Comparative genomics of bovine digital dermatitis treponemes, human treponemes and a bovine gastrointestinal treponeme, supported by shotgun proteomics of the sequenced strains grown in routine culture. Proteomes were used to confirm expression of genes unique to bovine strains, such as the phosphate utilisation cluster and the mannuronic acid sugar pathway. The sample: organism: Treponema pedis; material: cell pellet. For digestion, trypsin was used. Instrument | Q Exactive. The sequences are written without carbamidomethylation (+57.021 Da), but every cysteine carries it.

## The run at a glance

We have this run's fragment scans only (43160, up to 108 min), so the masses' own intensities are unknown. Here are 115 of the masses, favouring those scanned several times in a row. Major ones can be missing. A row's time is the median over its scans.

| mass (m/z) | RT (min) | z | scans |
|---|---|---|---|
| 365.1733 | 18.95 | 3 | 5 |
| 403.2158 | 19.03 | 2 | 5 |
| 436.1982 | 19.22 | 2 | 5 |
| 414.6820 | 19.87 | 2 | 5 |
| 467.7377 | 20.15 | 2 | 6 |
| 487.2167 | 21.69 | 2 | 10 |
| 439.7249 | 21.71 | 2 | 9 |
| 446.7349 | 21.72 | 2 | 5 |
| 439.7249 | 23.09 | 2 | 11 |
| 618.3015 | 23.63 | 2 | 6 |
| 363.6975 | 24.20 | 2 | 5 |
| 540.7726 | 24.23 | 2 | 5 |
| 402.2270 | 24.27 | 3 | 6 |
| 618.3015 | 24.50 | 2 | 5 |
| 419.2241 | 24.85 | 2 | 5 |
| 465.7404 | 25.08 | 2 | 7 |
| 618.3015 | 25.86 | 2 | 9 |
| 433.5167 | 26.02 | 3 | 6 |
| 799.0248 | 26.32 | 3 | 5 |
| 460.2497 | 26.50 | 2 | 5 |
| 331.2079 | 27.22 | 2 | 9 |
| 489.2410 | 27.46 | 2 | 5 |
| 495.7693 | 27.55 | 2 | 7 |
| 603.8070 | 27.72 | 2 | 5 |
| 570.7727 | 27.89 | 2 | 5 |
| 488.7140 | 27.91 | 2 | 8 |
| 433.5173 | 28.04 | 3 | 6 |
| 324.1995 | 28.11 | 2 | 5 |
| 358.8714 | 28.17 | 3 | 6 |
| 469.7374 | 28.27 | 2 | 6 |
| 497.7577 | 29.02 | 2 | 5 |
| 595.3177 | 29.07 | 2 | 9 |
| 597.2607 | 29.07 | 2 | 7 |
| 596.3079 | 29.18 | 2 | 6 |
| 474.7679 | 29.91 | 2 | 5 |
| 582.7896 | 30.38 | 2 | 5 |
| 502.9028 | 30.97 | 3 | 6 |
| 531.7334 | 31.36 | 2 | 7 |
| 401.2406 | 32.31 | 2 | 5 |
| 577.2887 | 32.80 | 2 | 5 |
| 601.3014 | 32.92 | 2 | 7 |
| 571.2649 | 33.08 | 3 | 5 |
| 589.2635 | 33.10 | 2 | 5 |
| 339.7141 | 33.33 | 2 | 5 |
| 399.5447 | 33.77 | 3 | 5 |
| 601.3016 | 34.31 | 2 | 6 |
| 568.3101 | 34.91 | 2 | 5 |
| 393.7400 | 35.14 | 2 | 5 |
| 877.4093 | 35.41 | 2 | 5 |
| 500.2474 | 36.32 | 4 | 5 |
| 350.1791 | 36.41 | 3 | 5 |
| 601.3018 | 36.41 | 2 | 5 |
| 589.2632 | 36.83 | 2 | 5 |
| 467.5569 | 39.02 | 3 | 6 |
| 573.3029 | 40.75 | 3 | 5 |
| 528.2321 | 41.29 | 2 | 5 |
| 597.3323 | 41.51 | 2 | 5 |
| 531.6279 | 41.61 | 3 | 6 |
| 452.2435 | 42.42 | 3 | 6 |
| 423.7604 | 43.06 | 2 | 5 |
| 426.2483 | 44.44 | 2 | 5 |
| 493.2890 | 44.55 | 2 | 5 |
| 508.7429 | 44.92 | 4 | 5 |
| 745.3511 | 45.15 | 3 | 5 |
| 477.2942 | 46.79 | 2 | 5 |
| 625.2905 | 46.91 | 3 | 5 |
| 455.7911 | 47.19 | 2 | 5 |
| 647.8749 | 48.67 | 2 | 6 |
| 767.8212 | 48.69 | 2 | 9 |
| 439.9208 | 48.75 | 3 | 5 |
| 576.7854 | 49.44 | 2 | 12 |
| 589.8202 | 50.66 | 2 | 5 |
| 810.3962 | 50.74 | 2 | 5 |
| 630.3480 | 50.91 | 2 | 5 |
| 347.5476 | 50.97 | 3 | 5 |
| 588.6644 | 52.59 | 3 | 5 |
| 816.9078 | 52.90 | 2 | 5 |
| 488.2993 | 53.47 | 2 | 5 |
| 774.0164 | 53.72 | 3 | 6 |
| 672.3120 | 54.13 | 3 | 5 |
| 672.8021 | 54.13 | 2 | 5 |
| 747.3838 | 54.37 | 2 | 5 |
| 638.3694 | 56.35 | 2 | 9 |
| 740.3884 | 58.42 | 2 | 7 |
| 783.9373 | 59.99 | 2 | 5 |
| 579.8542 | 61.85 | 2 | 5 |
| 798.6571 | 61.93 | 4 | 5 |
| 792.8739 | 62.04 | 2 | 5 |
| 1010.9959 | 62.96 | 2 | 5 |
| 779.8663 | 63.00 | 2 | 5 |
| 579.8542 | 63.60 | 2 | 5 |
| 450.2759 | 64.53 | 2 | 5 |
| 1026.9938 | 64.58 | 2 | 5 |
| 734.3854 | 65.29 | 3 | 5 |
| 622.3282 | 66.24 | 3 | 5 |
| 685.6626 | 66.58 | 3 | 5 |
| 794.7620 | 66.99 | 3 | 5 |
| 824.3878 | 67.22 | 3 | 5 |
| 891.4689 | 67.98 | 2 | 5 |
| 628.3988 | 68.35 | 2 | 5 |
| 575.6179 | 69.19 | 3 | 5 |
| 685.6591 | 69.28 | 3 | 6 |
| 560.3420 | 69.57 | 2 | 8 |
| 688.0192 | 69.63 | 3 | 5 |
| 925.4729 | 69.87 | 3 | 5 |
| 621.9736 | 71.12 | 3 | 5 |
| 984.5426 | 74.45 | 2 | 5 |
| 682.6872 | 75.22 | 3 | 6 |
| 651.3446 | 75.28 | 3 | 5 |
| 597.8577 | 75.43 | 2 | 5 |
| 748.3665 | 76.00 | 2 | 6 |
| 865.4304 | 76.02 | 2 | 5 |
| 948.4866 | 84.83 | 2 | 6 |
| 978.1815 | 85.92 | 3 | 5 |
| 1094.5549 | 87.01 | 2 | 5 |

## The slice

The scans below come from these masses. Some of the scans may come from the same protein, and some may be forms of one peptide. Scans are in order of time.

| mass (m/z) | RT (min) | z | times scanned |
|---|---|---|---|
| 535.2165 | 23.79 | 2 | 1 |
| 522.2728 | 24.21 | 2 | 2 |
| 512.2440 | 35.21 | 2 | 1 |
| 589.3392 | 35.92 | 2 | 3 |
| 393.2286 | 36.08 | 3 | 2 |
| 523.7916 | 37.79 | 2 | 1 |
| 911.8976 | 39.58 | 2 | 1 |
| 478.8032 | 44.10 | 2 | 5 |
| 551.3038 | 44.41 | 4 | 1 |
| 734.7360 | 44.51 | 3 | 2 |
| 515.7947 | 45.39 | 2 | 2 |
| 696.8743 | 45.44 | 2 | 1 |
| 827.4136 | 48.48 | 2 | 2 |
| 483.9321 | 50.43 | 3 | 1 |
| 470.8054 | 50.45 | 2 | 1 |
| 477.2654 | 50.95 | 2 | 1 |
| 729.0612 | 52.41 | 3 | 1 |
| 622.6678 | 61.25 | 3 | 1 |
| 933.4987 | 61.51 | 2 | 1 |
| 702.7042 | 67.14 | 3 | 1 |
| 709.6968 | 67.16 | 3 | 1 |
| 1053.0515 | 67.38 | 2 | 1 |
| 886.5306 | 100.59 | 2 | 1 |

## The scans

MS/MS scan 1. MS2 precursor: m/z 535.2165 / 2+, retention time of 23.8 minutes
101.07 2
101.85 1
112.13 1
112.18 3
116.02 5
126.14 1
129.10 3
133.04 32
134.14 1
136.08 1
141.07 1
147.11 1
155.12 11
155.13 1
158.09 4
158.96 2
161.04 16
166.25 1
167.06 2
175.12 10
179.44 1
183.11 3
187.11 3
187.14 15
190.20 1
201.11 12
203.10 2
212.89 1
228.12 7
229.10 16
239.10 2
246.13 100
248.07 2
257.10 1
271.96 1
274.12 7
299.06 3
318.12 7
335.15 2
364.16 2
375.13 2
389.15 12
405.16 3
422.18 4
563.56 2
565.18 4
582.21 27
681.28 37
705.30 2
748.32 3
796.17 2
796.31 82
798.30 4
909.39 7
Explained peaks: y1 +R at 175.12, y2 +C at 335.15, y3 +S at 422.18, y4 +C at 582.21, y5 +V at 681.28, y6 +D at 796.31, y7 +I at 909.39, b2 +CI at 274.12, b3 +D at 389.15, y1-17 at 158.09, y2-17 at 318.12, y3-17 at 405.16, y4-17 at 565.18, a1 at 133.04, a2 at 246.13, int(CS) at 248.07, int(DVC) at 375.13
Best hit: CIDVCSCR [almost certain]

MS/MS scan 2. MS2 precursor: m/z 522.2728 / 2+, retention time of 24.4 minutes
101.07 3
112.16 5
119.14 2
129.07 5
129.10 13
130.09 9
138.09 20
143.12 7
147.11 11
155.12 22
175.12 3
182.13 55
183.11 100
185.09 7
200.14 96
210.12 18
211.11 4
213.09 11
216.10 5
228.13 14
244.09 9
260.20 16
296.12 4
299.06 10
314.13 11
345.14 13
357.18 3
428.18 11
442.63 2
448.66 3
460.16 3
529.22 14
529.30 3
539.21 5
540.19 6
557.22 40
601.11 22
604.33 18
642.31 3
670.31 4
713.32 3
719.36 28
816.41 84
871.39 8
Explained peaks: y1 +K at 147.11, y2 +I at 260.20, y5 +TNE at 604.33, y6 +D at 719.36, y7 +P at 816.41, b2 +QV at 228.13, y1-18 at 129.10, y1-17 at 130.09, b2-18 at 210.12, b2-17 at 211.11, a1 at 101.07, a2 at 200.14, int(PD-28) at 185.09, int(PD) at 213.09, int(TN) at 216.10, int(NE) at 244.09, int(PDT-18) at 296.12, int(PDT) at 314.13, int(TNE) at 345.14, int(NEI) at 357.18, int(PDTN) at 428.18, int(DTNE) at 460.16, int(PDTNE) at 557.22, int(PDTNEI) at 670.31
Best hit: QVPDTNEIK [almost certain]

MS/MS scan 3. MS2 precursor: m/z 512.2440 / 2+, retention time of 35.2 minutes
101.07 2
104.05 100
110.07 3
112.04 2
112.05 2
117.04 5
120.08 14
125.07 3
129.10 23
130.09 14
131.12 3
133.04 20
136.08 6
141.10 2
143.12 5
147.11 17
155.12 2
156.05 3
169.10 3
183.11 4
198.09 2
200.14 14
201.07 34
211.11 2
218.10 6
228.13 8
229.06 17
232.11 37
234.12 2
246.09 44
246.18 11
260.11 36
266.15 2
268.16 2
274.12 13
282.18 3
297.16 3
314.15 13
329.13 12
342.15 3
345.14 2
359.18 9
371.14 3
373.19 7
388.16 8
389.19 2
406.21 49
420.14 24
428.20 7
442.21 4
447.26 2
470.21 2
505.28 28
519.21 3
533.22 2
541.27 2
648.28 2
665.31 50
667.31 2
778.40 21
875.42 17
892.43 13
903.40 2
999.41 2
Explained peaks: y1 +K at 147.11, y2 +V at 246.18, y3 +C at 406.21, y4 +V at 505.28, y5 +C at 665.31, y6 +I at 778.40, y7 +N at 892.43, b2 +MN at 246.09, b3 +I at 359.18, b4 +C at 519.21, y1-18 at 129.10, y1-17 at 130.09, y3-17 at 389.19, y5-17 at 648.28, y7-17 at 875.42, b2-17 at 229.06, b3-17 at 342.15, a2 at 218.10, int(NI-28) at 200.14, int(NI) at 228.13, int(CV-28) at 232.11, int(CV) at 260.11, int(IC) at 274.12, int(ICV) at 373.19, int(NIC) at 388.16, int(CVC) at 420.14, int(ICVC) at 533.22, immonium M at 104.05, immonium C(cam) at 133.04
Best hit: MNICVCVK [almost certain]

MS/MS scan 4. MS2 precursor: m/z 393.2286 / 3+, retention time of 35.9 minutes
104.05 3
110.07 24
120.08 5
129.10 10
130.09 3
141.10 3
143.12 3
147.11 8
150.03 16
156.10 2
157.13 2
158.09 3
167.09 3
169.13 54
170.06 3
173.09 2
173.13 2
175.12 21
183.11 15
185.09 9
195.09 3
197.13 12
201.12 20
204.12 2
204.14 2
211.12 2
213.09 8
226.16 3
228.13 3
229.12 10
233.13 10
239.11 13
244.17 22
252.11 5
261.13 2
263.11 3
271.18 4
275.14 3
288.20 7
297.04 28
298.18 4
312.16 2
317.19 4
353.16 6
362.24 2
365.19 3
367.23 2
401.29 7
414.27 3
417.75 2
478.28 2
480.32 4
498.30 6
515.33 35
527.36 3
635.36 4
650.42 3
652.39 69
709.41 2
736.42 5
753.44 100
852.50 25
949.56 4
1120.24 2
Explained peaks: y1 +R at 175.12, y2 +I at 288.20, y3 +L at 401.29, y4 +N at 515.33, y5 +H at 652.39, y6 +T at 753.44, y7 +V at 852.50, y8 +P at 949.56, y8^3 at 317.19, b2 +ID at 229.12, y1-17 at 158.09, y2-17 at 271.18, y4-17 at 498.30, y5-17 at 635.36, y6-17 at 736.42, y7-18^2 at 417.75, a2 at 201.12, a3 at 298.18, int(PV-28) at 169.13, int(DP-28) at 185.09, int(PV) at 197.13, int(TH-28) at 211.12, int(DP) at 213.09, int(NL) at 228.13, int(TH) at 239.11, int(HN) at 252.11, int(DPV) at 312.16, int(THN) at 353.16, int(HNL) at 365.19, int(HNLI) at 478.28, immonium H at 110.07
Best hit: IDPVTHNLIR [almost certain]

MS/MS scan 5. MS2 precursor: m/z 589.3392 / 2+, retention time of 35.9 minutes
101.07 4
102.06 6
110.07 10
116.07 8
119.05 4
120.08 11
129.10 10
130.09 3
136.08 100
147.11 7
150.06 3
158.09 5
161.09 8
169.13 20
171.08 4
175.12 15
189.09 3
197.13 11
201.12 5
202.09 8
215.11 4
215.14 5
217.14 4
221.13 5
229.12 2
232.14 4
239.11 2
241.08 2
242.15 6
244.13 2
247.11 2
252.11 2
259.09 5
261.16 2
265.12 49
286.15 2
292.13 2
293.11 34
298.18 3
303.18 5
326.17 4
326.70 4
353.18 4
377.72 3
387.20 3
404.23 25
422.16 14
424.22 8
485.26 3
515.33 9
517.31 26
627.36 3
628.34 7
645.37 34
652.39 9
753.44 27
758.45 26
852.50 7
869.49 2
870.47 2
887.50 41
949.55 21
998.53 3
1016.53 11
The same neutral mass as scan 4, at another charge and at about the same time. Shared peaks include that scan's b2, y1, y4, y5, y6, y7 and y8.
Explained peaks: y1 +R at 175.12, y4 +NLI at 515.33, y5 +H at 652.39, y5^2 at 326.70, y6 +T at 753.44, y7 +V at 852.50, y8 +P at 949.55, b2 +ID at 229.12, b3 +P at 326.17, y1-17 at 158.09, a2 at 201.12, a3 at 298.18, immonium H at 110.07
Best hit: IDPVTHNLIR [almost certain]
Probable second peptide in the scan: YEELQITAGR, 2+, precursor 590.31. Ions: y2 at 232.14, b2 at 293.11, y3 at 303.18, y4 at 404.23, b3 at 422.16, y5 at 517.31, y6 at 645.37, y7 at 758.45, y8 at 887.50

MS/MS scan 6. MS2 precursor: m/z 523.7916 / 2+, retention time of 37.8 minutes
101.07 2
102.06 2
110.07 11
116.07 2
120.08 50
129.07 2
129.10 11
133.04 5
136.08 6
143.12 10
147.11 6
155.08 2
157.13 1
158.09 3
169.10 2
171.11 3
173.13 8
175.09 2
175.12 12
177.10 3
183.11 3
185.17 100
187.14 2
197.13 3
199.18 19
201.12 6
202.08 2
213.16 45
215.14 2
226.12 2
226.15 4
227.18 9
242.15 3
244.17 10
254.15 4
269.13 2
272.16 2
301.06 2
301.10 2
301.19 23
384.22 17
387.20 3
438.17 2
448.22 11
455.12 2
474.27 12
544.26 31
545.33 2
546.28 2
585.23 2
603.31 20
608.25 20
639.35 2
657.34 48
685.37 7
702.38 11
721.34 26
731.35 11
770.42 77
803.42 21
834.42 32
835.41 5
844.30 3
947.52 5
Explained peaks: y1 +K at 147.11, y2 +P at 244.17, y3 +G at 301.19, y4 +M(ox) at 448.22, y5 +C at 608.25, y6 +L at 721.34, y7 +I at 834.42, b2 +VI at 213.16, b7 at 803.42, y1-18 at 129.10, y2-18 at 226.15, y4-64 at 384.22, y5-64 at 544.26, y6-64 at 657.34, y7-64 at 770.42, a2 at 185.17, int(ILC) at 387.20, immonium C(cam) at 133.04
Best hit: VIILCM(ox)GPK [almost certain]

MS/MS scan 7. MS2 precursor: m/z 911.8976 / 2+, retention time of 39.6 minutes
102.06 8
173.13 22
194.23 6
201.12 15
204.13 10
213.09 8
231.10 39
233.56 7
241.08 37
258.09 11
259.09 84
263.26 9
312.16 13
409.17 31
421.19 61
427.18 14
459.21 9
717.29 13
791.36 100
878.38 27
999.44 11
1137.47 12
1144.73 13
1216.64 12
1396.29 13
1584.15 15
Explained peaks: y2 +GK at 204.13, y4 +GC at 421.19, y7 +PCI at 791.36, y8 +S at 878.38, b2 +EE at 259.09, b2-18 at 241.08, b4-18 at 427.18, a1 at 102.06, a2 at 231.10, int(SL-28) at 173.13, int(SL) at 201.12, int(PC) at 258.09, int(SLEE) at 459.21
Best hit: EEVSLEEESPCIGCGK [highly likely]

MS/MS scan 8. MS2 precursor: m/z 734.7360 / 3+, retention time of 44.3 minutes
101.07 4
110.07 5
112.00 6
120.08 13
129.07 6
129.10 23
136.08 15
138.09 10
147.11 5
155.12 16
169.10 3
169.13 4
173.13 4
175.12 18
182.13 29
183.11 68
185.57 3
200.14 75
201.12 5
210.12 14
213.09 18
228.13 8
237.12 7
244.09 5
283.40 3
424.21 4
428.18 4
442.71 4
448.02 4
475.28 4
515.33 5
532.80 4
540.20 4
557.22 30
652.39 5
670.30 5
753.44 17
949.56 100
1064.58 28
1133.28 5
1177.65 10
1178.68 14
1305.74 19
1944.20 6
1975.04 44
Relative to scan 4, this peptide measures about 1024.52 Da heavier. Recurring here: that scan's y1, y4, y5, y6 and y8.
Explained peaks: y1 +R at 175.12, y4 +NLI at 515.33, y5 +H at 652.39, y6 +T at 753.44, y8 +PV at 949.56, y8^2 at 475.28, y9 +D at 1064.58, y9^2 at 532.80, y10 +I at 1177.65, y17 at 1975.04, b2 +QV at 228.13, b2-18 at 210.12, a1 at 101.07, a2 at 200.14, int(VT-28) at 173.13, int(VT-18) at 183.11, int(VT) at 201.12, int(PD) at 213.09, int(NE) at 244.09, int(PDTN) at 428.18, int(PDTNE) at 557.22, int(PDTNEI) at 670.30, immonium H at 110.07
Best hit: QVPDTNEIKIDPVTHNLIR [highly likely]

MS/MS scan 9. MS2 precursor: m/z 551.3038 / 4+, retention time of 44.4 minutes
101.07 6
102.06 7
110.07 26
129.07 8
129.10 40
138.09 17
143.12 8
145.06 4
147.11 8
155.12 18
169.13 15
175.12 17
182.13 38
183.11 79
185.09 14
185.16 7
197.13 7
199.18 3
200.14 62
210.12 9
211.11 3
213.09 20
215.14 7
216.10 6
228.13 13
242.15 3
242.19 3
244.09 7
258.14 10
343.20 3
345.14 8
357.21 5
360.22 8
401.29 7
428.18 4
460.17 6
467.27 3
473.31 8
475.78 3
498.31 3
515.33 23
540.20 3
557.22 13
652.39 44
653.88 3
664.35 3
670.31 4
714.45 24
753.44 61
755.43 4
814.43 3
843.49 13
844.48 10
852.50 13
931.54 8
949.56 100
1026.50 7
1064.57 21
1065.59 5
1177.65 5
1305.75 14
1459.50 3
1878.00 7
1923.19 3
The same neutral mass as scan 8, at another charge and at about the same time. Shared peaks include scan 8's b2, y1, y4, y5, y6, y8, y9 and y10.
Explained peaks: y1 +R at 175.12, y3 +LI at 401.29, y4 +N at 515.33, y5 +H at 652.39, y6 +T at 753.44, y7 +V at 852.50, y8 +P at 949.56, y9 +D at 1064.57, y10 +I at 1177.65, y11 +K at 1305.75, y16 at 1878.00, b2 +QV at 228.13, y4-17 at 498.31, y8-18 at 931.54, b2-18 at 210.12, b2-17 at 211.11, a1 at 101.07, a2 at 200.14, int(VP-28) at 169.13, int(PD-28) at 185.09, int(VP) at 197.13, int(PD) at 213.09, int(TN) at 216.10, int(IK) at 242.19, int(NE) at 244.09, int(TNE) at 345.14, int(KID) at 357.21, int(PDTN) at 428.18, int(DTNE) at 460.17, int(PDTNE) at 557.22, int(PDTNEI) at 670.31, immonium E at 102.06, immonium H at 110.07
Best hit: QVPDTNEIKIDPVTHNLIR [almost certain]
Probable second peptide in the scan: SGLEGAILNVK, 2+, precursor 550.82. Ions: b2 at 145.06, y1 at 147.11, b3 at 258.14, y3 at 360.22, y4 at 473.31, y7 at 714.45, y8 at 843.49

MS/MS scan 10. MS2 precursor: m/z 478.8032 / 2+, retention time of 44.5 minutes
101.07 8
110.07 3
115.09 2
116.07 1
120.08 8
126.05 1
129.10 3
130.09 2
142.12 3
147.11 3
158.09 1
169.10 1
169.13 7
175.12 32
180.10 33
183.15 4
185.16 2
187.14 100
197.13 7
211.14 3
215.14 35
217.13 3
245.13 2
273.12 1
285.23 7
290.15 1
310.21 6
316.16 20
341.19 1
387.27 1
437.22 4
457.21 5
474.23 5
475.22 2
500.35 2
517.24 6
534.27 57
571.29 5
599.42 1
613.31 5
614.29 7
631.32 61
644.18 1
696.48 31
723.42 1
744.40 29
Explained peaks: y1 +R at 175.12, y3 +IV at 387.27, y4 +L at 500.35, y5 +V at 599.42, y6 +P at 696.48, y1-17 at 158.09, b2-64 at 197.13
Best hit: LM(ox)PVLIVR [highly likely]
Probable second peptide in the scan: TILPPFDR, 2+, precursor 479.77. Ions: b2 at 215.14, y2 at 290.15, y3 at 437.22, y4 at 534.27, y5 at 631.32, y6 at 744.40

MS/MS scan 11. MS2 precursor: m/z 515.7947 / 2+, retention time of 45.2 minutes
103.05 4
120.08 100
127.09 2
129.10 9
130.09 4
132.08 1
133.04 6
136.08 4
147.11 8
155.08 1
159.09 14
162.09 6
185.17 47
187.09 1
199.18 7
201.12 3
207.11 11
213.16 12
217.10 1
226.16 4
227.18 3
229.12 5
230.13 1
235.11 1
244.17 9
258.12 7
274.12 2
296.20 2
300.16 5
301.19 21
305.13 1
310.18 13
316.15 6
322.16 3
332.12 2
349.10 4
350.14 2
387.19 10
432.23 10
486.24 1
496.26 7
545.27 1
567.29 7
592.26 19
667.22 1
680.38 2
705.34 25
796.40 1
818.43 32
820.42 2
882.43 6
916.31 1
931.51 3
Against scan 6, the neutral mass is about 15.99 Da lighter. The peaks in common include that scan's b2, y1, y2 and y3. Shifted by that mass: scan 6's y4 to 432.23, y5 to 592.26, y6 to 705.34, y7 to 818.43.
Explained peaks: y1 +K at 147.11, y2 +P at 244.17, y3 +G at 301.19, y4 +M at 432.23, y5 +C at 592.26, y6 +L at 705.34, y7 +I at 818.43, y8 +I at 931.51, b2 +VI at 213.16, y1-18 at 129.10, y1-17 at 130.09, y2-18 at 226.16, a2 at 185.17, int(GP-28) at 127.09, int(GP) at 155.08, int(II-28) at 199.18, int(II) at 227.18, int(LC) at 274.12, int(CMG) at 349.10, immonium C(cam) at 133.04
Best hit: VIILCMGPK [almost certain]
Probable second peptide in the scan: FSDIAWYK, 2+, precursor 515.26. Ions: b2 at 235.11, y2 at 310.18, b3 at 350.14, y3 at 496.26, y4 at 567.29, y5 at 680.38

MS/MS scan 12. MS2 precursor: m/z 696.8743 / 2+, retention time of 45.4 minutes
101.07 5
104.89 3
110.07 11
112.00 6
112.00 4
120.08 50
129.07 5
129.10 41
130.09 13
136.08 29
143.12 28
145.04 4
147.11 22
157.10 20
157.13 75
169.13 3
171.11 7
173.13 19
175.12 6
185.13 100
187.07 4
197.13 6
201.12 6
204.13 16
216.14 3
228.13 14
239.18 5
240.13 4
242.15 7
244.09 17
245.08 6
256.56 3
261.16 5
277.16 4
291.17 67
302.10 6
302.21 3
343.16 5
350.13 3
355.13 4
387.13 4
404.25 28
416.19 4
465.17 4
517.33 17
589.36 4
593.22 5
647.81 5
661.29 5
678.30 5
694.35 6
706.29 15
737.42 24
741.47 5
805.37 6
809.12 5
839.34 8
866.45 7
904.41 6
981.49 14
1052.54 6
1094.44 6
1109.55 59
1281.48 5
Explained peaks: y1 +K at 147.11, y2 +G at 204.13, y3 +S at 291.17, y4 +I at 404.25, y5 +L at 517.33, y7 +GY at 737.42, y8 +E at 866.45, y9 +D at 981.49, y10 +A at 1052.54, y11 +G at 1109.55, b2 +LA at 185.13, y1-18 at 129.10, y1-17 at 130.09, a2 at 157.13, int(GA-28) at 101.07, int(GA) at 129.07, int(AV-28) at 143.12, int(VG) at 157.10, int(AV) at 171.11, int(IS-28) at 173.13, int(AD) at 187.07, int(IS) at 201.12, int(AVG) at 228.13, int(GAD) at 244.09, int(DE) at 245.08, int(YL) at 277.16, int(DEG) at 302.10, int(VGAD) at 343.16, int(EGY) at 350.13, immonium Y at 136.08
Best hit: LAVGADEGYLISGK [almost certain]

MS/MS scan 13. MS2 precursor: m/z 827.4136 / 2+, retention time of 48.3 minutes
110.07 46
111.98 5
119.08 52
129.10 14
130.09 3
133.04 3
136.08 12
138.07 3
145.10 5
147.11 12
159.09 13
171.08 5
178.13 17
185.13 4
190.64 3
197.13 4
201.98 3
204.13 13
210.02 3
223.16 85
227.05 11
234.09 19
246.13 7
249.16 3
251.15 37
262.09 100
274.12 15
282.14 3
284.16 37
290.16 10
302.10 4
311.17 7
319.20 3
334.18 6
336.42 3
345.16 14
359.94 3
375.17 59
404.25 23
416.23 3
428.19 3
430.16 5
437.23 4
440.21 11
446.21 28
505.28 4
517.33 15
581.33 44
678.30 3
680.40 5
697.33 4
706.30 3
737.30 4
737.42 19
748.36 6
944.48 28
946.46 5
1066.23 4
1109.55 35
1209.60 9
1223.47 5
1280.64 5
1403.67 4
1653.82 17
Compared with scan 12, this peptide measures about 261.08 Da heavier. Shared peaks include that scan's y1, y2, y4, y5, y7 and y11. Moved by the same mass: that scan's b2 to 446.21 (b4 here).
Explained peaks: y1 +K at 147.11, y2 +G at 204.13, y4 +IS at 404.25, y5 +L at 517.33, y6 +Y at 680.40, y7 +G at 737.42, y11 at 1109.55, b2 +TC at 262.09, b3 +L at 375.17, b4 +A at 446.21, y1-18 at 129.10, y1-17 at 130.09, b4-18 at 428.19, a2 at 234.09, precursor at 1653.82, int(DEG) at 302.10, int(GYL) at 334.18, int(CLA) at 345.16, immonium C(cam) at 133.04, immonium Y at 136.08
Best hit: TCLAVGADEGYLISGK [almost certain]

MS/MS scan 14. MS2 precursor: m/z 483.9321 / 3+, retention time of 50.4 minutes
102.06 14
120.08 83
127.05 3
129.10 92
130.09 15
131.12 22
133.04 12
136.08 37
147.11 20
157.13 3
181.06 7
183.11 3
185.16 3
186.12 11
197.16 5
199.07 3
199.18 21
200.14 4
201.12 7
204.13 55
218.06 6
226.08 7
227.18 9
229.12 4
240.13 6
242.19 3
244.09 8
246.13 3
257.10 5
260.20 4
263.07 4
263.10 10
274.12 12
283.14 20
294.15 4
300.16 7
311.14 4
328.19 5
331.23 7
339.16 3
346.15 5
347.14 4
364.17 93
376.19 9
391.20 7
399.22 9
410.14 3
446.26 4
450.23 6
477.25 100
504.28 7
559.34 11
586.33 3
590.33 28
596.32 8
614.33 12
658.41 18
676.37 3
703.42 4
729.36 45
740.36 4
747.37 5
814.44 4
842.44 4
Explained peaks: y1 +K at 147.11, y2 +G at 204.13, y3 +C at 364.17, y4 +L at 477.25, y5 +I at 590.33, y6 +L at 703.42, b2 +EN at 244.09, b6 at 747.37, y1-18 at 129.10, y1-17 at 130.09, y2-18 at 186.12, y3-18 at 346.15, y3-17 at 347.14, b2-18 at 226.08, b3-18 at 339.16, b5-18 at 614.33, b6-18 at 729.36, b7-18 at 842.44, a1 at 102.06, int(LI-28) at 199.18, int(DL-28) at 201.12, int(CG) at 218.06, int(LI) at 227.18, int(DL) at 229.12, int(LK) at 242.19, int(LC-28) at 246.13, int(FD) at 263.10, int(LC) at 274.12, int(FDL) at 376.19, int(KFD) at 391.20, int(LKFD) at 504.28, immonium F at 120.08, immonium C(cam) at 133.04
Best hit: ENLKFDLILCGK [almost certain]

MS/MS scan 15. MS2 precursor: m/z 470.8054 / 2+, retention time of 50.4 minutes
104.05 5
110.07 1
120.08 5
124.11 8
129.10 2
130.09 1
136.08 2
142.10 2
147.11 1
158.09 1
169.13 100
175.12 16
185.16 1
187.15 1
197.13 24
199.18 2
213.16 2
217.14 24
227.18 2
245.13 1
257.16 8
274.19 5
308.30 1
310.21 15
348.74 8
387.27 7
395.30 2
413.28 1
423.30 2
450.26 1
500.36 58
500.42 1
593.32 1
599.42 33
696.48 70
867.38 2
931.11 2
Relative to scan 10, this peptide measures about 16.00 Da lighter. Shared peaks include scan 10's y1, y3, y4, y5 and y6.
Explained peaks: y1 +R at 175.12, y2 +V at 274.19, y3 +I at 387.27, y4 +L at 500.36, y5 +V at 599.42, y6 +P at 696.48, y6^2 at 348.74, b2 +LM at 245.13, y1-17 at 158.09, y2-17 at 257.16, a2 at 217.14, int(PV-28) at 169.13, int(VL-28) at 185.16, int(PV) at 197.13, int(LI-28) at 199.18, int(VL) at 213.16, int(LI) at 227.18, int(PVL) at 310.21, int(PVLI) at 423.30, immonium M at 104.05
Best hit: LMPVLIVR [almost certain]

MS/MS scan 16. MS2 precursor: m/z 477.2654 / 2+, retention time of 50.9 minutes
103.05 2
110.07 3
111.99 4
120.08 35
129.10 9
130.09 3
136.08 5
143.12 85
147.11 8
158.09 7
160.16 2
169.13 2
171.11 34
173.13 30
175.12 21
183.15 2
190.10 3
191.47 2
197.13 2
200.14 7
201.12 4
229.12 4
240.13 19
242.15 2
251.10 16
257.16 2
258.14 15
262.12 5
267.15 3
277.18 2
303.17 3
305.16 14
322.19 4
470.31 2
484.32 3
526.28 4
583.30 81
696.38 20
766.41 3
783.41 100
Explained peaks: y1 +R at 175.12, y2 +F at 322.19, y4 +GF at 526.28, y5 +G at 583.30, y6 +L at 696.38, y7 +S at 783.41, b2 +AV at 171.11, b3 +S at 258.14, y1-17 at 158.09, y2-17 at 305.16, b3-18 at 240.13, a2 at 143.12, int(SL-28) at 173.13, int(SL) at 201.12, int(GGF) at 262.12, immonium F at 120.08
Best hit: AVSLGGFFR [almost certain]

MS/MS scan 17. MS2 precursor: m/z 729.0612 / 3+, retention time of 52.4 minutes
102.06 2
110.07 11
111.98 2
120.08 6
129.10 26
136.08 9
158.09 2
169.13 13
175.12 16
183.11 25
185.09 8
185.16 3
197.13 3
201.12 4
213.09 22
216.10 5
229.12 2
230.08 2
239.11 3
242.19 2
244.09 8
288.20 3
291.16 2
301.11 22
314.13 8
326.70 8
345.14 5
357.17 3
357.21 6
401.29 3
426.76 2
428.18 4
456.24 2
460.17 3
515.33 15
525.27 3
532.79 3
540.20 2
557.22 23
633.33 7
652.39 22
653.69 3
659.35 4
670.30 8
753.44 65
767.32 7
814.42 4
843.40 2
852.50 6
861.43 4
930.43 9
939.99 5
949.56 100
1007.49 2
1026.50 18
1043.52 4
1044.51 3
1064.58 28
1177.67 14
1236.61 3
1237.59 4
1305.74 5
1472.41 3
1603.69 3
Compared with scan 9, the neutral mass is about 17.02 Da lighter. Shared peaks include that scan's y4, y5, y6, y7, y8, y9, y10 and y11.
Explained peaks: y1 +R at 175.12, y2 +I at 288.20, y3 +L at 401.29, y4 +N at 515.33, y5 +H at 652.39, y5^2 at 326.70, y6 +T at 753.44, y7 +V at 852.50, y7^2 at 426.76, y8 +P at 949.56, y9 +D at 1064.58, y9^2 at 532.79, y10 +I at 1177.67, y11 +K at 1305.74, b7 at 767.32, b11 at 1236.61, y1-17 at 158.09, a2 at 183.11, int(VP-28) at 169.13, int(PD-28) at 185.09, int(VP) at 197.13, int(VT) at 201.12, int(PD) at 213.09, int(TN) at 216.10, int(ID) at 229.12, int(TH) at 239.11, int(IK) at 242.19, int(NE) at 244.09, int(PDT) at 314.13, int(TNE) at 345.14, int(KID) at 357.21, int(PDTN) at 428.18, int(DTNE) at 460.17, int(PDTNE) at 557.22, int(PDTNEI) at 670.30, immonium E at 102.06, immonium H at 110.07
Best hit: (pyro)-QVPDTNEIKIDPVTHNLIR [almost certain]
Probable second peptide in the scan: ANDLLSNGFSFSGK, 2+, precursor 728.86. Ions: y3 at 291.16, b3 at 301.11, y5 at 525.27, y8 at 843.40, y9 at 930.43, y10 at 1043.52

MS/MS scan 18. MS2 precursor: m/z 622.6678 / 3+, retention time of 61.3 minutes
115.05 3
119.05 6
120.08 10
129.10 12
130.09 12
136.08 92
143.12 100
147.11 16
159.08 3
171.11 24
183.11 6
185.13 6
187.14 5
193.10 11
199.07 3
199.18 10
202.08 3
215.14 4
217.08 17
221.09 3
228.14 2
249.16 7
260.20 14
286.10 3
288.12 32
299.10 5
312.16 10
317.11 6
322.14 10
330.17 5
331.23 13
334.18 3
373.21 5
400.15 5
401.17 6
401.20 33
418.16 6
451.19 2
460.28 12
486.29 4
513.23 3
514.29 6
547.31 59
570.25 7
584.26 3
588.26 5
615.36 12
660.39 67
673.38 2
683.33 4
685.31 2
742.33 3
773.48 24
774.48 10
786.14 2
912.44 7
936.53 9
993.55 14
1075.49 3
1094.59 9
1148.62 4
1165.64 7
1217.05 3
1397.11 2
Explained peaks: y1 +K at 147.11, y2 +I at 260.20, y3 +A at 331.23, y4 +E at 460.28, y5 +S at 547.31, y6 +I at 660.39, y7 +I at 773.48, y8 +Y at 936.53, y9 +G at 993.55, y10 +T at 1094.59, y11 +A at 1165.64, b2 +GL at 171.11, b3 +G at 228.14, b7 at 588.26, y1-18 at 129.10, y1-17 at 130.09, y11-17 at 1148.62, b7-18 at 570.25, b8-18 at 683.33, b11-18 at 912.44, b12-18 at 1075.49, a2 at 143.12, int(GG) at 115.05, int(TG) at 159.08, int(LA) at 185.13, int(TL-28) at 187.14, int(GY-28) at 193.10, int(DT-18) at 199.07, int(GGS) at 202.08, int(TL) at 215.14, int(DT) at 217.08, int(GY) at 221.09, int(SEA) at 288.12, int(DTL-18) at 312.16, int(GGSD) at 317.11, int(TGY) at 322.14, int(DTL) at 330.17, int(GYI) at 334.18, int(DTLA) at 401.20, immonium Y at 136.08
Best hit: GLGGSDTLATGYIISEAIK [almost certain]

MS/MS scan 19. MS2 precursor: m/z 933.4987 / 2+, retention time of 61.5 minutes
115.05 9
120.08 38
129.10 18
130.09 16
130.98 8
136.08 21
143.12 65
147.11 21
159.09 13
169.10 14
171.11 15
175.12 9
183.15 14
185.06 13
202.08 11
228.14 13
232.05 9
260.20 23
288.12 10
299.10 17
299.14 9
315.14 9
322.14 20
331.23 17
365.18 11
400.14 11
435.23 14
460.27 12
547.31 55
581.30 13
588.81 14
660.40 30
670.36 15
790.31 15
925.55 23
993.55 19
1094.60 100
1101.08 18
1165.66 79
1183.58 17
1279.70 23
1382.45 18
Same neutral mass as scan 18, in a different charge state and at about the same time. Recurring here: scan 18's y2, y3, y4, y5, y6, y9, y10 and y11.
Explained peaks: y1 +K at 147.11, y2 +I at 260.20, y3 +A at 331.23, y4 +E at 460.27, y5 +S at 547.31, y6 +I at 660.40, y9 +GYI at 993.55, y10 +T at 1094.60, y11 +A at 1165.66, b2 +GL at 171.11, b3 +G at 228.14, y1-18 at 129.10, y1-17 at 130.09, a2 at 143.12, int(GG) at 115.05, int(GGS) at 202.08, int(SEA) at 288.12, int(TGY) at 322.14, immonium Y at 136.08
Best hit: GLGGSDTLATGYIISEAIK [almost certain]

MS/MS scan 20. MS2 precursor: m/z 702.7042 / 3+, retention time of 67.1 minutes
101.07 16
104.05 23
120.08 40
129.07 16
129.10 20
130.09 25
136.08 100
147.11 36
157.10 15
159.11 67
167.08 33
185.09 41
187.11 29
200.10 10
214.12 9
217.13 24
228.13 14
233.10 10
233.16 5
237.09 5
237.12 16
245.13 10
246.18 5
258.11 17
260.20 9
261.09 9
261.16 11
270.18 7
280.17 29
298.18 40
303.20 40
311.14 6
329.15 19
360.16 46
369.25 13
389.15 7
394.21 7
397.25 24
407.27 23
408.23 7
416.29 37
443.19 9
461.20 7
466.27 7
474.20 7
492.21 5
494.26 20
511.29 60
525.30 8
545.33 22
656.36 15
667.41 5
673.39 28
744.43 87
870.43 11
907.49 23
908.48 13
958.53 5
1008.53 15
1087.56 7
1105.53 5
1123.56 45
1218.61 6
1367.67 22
Explained peaks: y1 +K at 147.11, y2 +V at 246.18, y3 +G at 303.20, y4 +I at 416.29, y5 +E at 545.33, y6 +Q at 673.39, y7 +A at 744.43, y8 +Y at 907.49, y9 +T at 1008.53, y10 +D at 1123.56, y12 +PF at 1367.67, b2 +AG at 129.07, b3 +V at 228.13, b6 +PSI at 525.30, y1-18 at 129.10, y1-17 at 130.09, y6-17 at 656.36, y10-18 at 1105.53, b5-18 at 394.21, a2 at 101.07, int(GV) at 157.10, int(PS-18) at 167.08, int(PS) at 185.09, int(AQ) at 200.10, int(VN) at 214.12, int(PF-28) at 217.13, int(PF) at 245.13, int(QE) at 258.11, int(IGV) at 270.18, int(PSI-18) at 280.17, int(PSI) at 298.18, int(AQE) at 329.15, int(PFD) at 360.16, int(VPSI) at 397.25, int(PFDT) at 461.20, int(NPFD) at 474.20, int(YAQE) at 492.21, int(PSIVN) at 511.29, immonium F at 120.08, immonium Y at 136.08
Best hit: AGVPSIVNPFDTYAQEIGVK via the M+1 peak [almost certain]

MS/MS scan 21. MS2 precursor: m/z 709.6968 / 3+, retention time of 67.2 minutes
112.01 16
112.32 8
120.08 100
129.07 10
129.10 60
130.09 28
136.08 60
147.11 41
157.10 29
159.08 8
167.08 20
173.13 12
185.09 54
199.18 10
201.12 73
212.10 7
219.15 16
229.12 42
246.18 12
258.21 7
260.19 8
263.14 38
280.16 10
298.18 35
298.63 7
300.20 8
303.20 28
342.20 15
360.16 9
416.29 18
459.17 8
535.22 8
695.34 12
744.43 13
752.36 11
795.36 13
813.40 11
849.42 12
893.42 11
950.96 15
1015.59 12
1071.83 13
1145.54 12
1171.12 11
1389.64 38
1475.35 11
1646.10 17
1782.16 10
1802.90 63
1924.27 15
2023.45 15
Explained peaks: y1 +K at 147.11, y2 +V at 246.18, y3 +G at 303.20, y4 +I at 416.29, y7 +AQE at 744.43, y10 +D(na)TY at 1145.54, y12^2 +PF at 695.34, y13^2 +N at 752.36, y16 +SIV at 1802.90, b2 +AG at 129.07, y1-18 at 129.10, y1-17 at 130.09, y15-18^2 at 849.42, int(GV) at 157.10, int(PS-18) at 167.08, int(SI-28) at 173.13, int(PS) at 185.09, int(SI) at 201.12, int(NP) at 212.10, int(PSI-18) at 280.16, int(PSI) at 298.18, immonium F at 120.08, immonium Y at 136.08
Best hit: AGVPSIVNPFDTYAQEIGVK with a sodium ion in place of a proton (+21.982 Da); the site is not settled [highly likely]

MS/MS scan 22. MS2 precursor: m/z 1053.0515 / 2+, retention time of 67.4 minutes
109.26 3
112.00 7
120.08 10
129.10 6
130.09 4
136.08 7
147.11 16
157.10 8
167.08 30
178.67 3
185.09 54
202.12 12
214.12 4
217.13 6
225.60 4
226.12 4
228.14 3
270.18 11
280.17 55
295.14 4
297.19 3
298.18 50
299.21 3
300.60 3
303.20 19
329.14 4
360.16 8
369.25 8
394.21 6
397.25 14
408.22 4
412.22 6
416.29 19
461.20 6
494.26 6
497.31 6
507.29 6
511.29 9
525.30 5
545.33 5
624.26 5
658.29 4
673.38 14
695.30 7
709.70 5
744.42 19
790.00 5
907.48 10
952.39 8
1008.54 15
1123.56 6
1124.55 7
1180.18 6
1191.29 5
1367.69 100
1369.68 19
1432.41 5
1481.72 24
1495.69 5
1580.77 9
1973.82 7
Relative to scan 21, this peptide measures about 21.98 Da lighter. Recurring here: that scan's y1, y3, y4 and y7. Moved by the same mass: scan 21's y10 to 1123.56.
Explained peaks: y1 +K at 147.11, y3 +GV at 303.20, y4 +I at 416.29, y5 +E at 545.33, y6 +Q at 673.38, y7 +A at 744.42, y8 +Y at 907.48, y9 +T at 1008.54, y10 +D at 1123.56, y12 +PF at 1367.69, y13 +N at 1481.72, y14 +V at 1580.77, b3 +AGV at 228.14, b5 +PS at 412.22, b6 +I at 525.30, y1-18 at 129.10, y1-17 at 130.09, b5-18 at 394.21, b6-18 at 507.29, a6 at 497.31, int(GV) at 157.10, int(PS-18) at 167.08, int(PS) at 185.09, int(VN) at 214.12, int(IGV) at 270.18, int(PSI-18) at 280.17, int(PSI) at 298.18, int(AQE) at 329.14, int(PFD) at 360.16, int(VPSI) at 397.25, int(PFDT) at 461.20, int(PSIVN) at 511.29, int(PFDTY) at 624.26, int(PFDTYA) at 695.30, immonium F at 120.08, immonium Y at 136.08
Best hit: AGVPSIVNPFDTYAQEIGVK [almost certain]

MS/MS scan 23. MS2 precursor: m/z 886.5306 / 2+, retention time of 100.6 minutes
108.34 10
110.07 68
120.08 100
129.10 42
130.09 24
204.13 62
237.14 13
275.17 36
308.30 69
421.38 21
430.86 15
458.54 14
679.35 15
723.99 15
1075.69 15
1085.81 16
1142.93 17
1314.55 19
Explained peaks: none made
Best hit: unidentified

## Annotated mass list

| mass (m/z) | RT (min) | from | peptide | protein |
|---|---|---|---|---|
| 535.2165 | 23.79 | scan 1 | CIDVCSCR | nqrA |
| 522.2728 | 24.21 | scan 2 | QVPDTNEIK | Electron transfer flavoproteinalpha/beta-subunit (S5ZMC3) |
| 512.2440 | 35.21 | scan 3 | MNICVCVK | Electron transfer flavoproteinalpha/beta-subunit (S5ZMC3) |
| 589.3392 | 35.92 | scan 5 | IDPVTHNLIR | Electron transfer flavoproteinalpha/beta-subunit (S5ZMC3) |
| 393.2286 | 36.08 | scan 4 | IDPVTHNLIR | Electron transfer flavoproteinalpha/beta-subunit (S5ZMC3) |
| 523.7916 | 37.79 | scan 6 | VIILCM(ox)GPK | Electron transfer flavoproteinalpha/beta-subunit (S5ZMC3) |
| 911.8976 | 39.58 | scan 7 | EEVSLEEESPCIGCGK | nqrA |
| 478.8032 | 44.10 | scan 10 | LM(ox)PVLIVR | nqrA |
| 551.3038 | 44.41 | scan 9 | QVPDTNEIKIDPVTHNLIR | Electron transfer flavoproteinalpha/beta-subunit (S5ZMC3) |
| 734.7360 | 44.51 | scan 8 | QVPDTNEIKIDPVTHNLIR | Electron transfer flavoproteinalpha/beta-subunit (S5ZMC3) |
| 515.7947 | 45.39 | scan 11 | VIILCMGPK | Electron transfer flavoproteinalpha/beta-subunit (S5ZMC3) |
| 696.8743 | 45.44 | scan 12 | LAVGADEGYLISGK | Electron transfer flavoproteinalpha/beta-subunit (S5ZMC3) |
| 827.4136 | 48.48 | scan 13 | TCLAVGADEGYLISGK | Electron transfer flavoproteinalpha/beta-subunit (S5ZMC3) |
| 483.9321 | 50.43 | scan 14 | ENLKFDLILCGK | Electron transfer flavoproteinalpha/beta-subunit (S5ZMC3) |
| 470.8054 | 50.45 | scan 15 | LMPVLIVR | nqrA |
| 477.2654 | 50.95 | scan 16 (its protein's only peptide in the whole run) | AVSLGGFFR | MscS family small conductance mechanosenstiveion channel (S6A8Q5) (rests on one peptide) |
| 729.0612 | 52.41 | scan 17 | (pyro)-QVPDTNEIKIDPVTHNLIR | Electron transfer flavoproteinalpha/beta-subunit (S5ZMC3) |
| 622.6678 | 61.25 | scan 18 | GLGGSDTLATGYIISEAIK | Electron transfer flavoproteinalpha/beta-subunit (S5ZMC3) |
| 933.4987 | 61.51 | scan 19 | GLGGSDTLATGYIISEAIK | Electron transfer flavoproteinalpha/beta-subunit (S5ZMC3) |
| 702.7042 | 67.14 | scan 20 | AGVPSIVNPFDTYAQEIGVK via the M+1 peak | Electron transfer flavoproteinalpha/beta-subunit (S5ZMC3) |
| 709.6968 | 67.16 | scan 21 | AGVPSIVNPFDTYAQEIGVK, carrying a sodium ion in place of a proton (+21.982 Da) at an undetermined site | Electron transfer flavoproteinalpha/beta-subunit (S5ZMC3) |
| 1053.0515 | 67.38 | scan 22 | AGVPSIVNPFDTYAQEIGVK | Electron transfer flavoproteinalpha/beta-subunit (S5ZMC3) |
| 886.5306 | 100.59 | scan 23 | no label | - |

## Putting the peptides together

- Scans 1, 7, 10 and 15: 3 peptides of Ion-translocating oxidoreductase complex subunit C (nqrA, S6A3L1, Treponema pedis). These scans cover residues 364-395 of its 484 residues.
- Scans 2, 3, 4, 5, 6, 8, 9, 11, 12, 13, 14, 17, 18, 19, 20, 21 and 22: 10 peptides of Electron transfer flavoproteinalpha/beta-subunit (TPE_1252, S5ZMC3, Treponema pedis). These scans cover residues 1-47, 56-64, 72-106 and 112-123 of its 267 residues.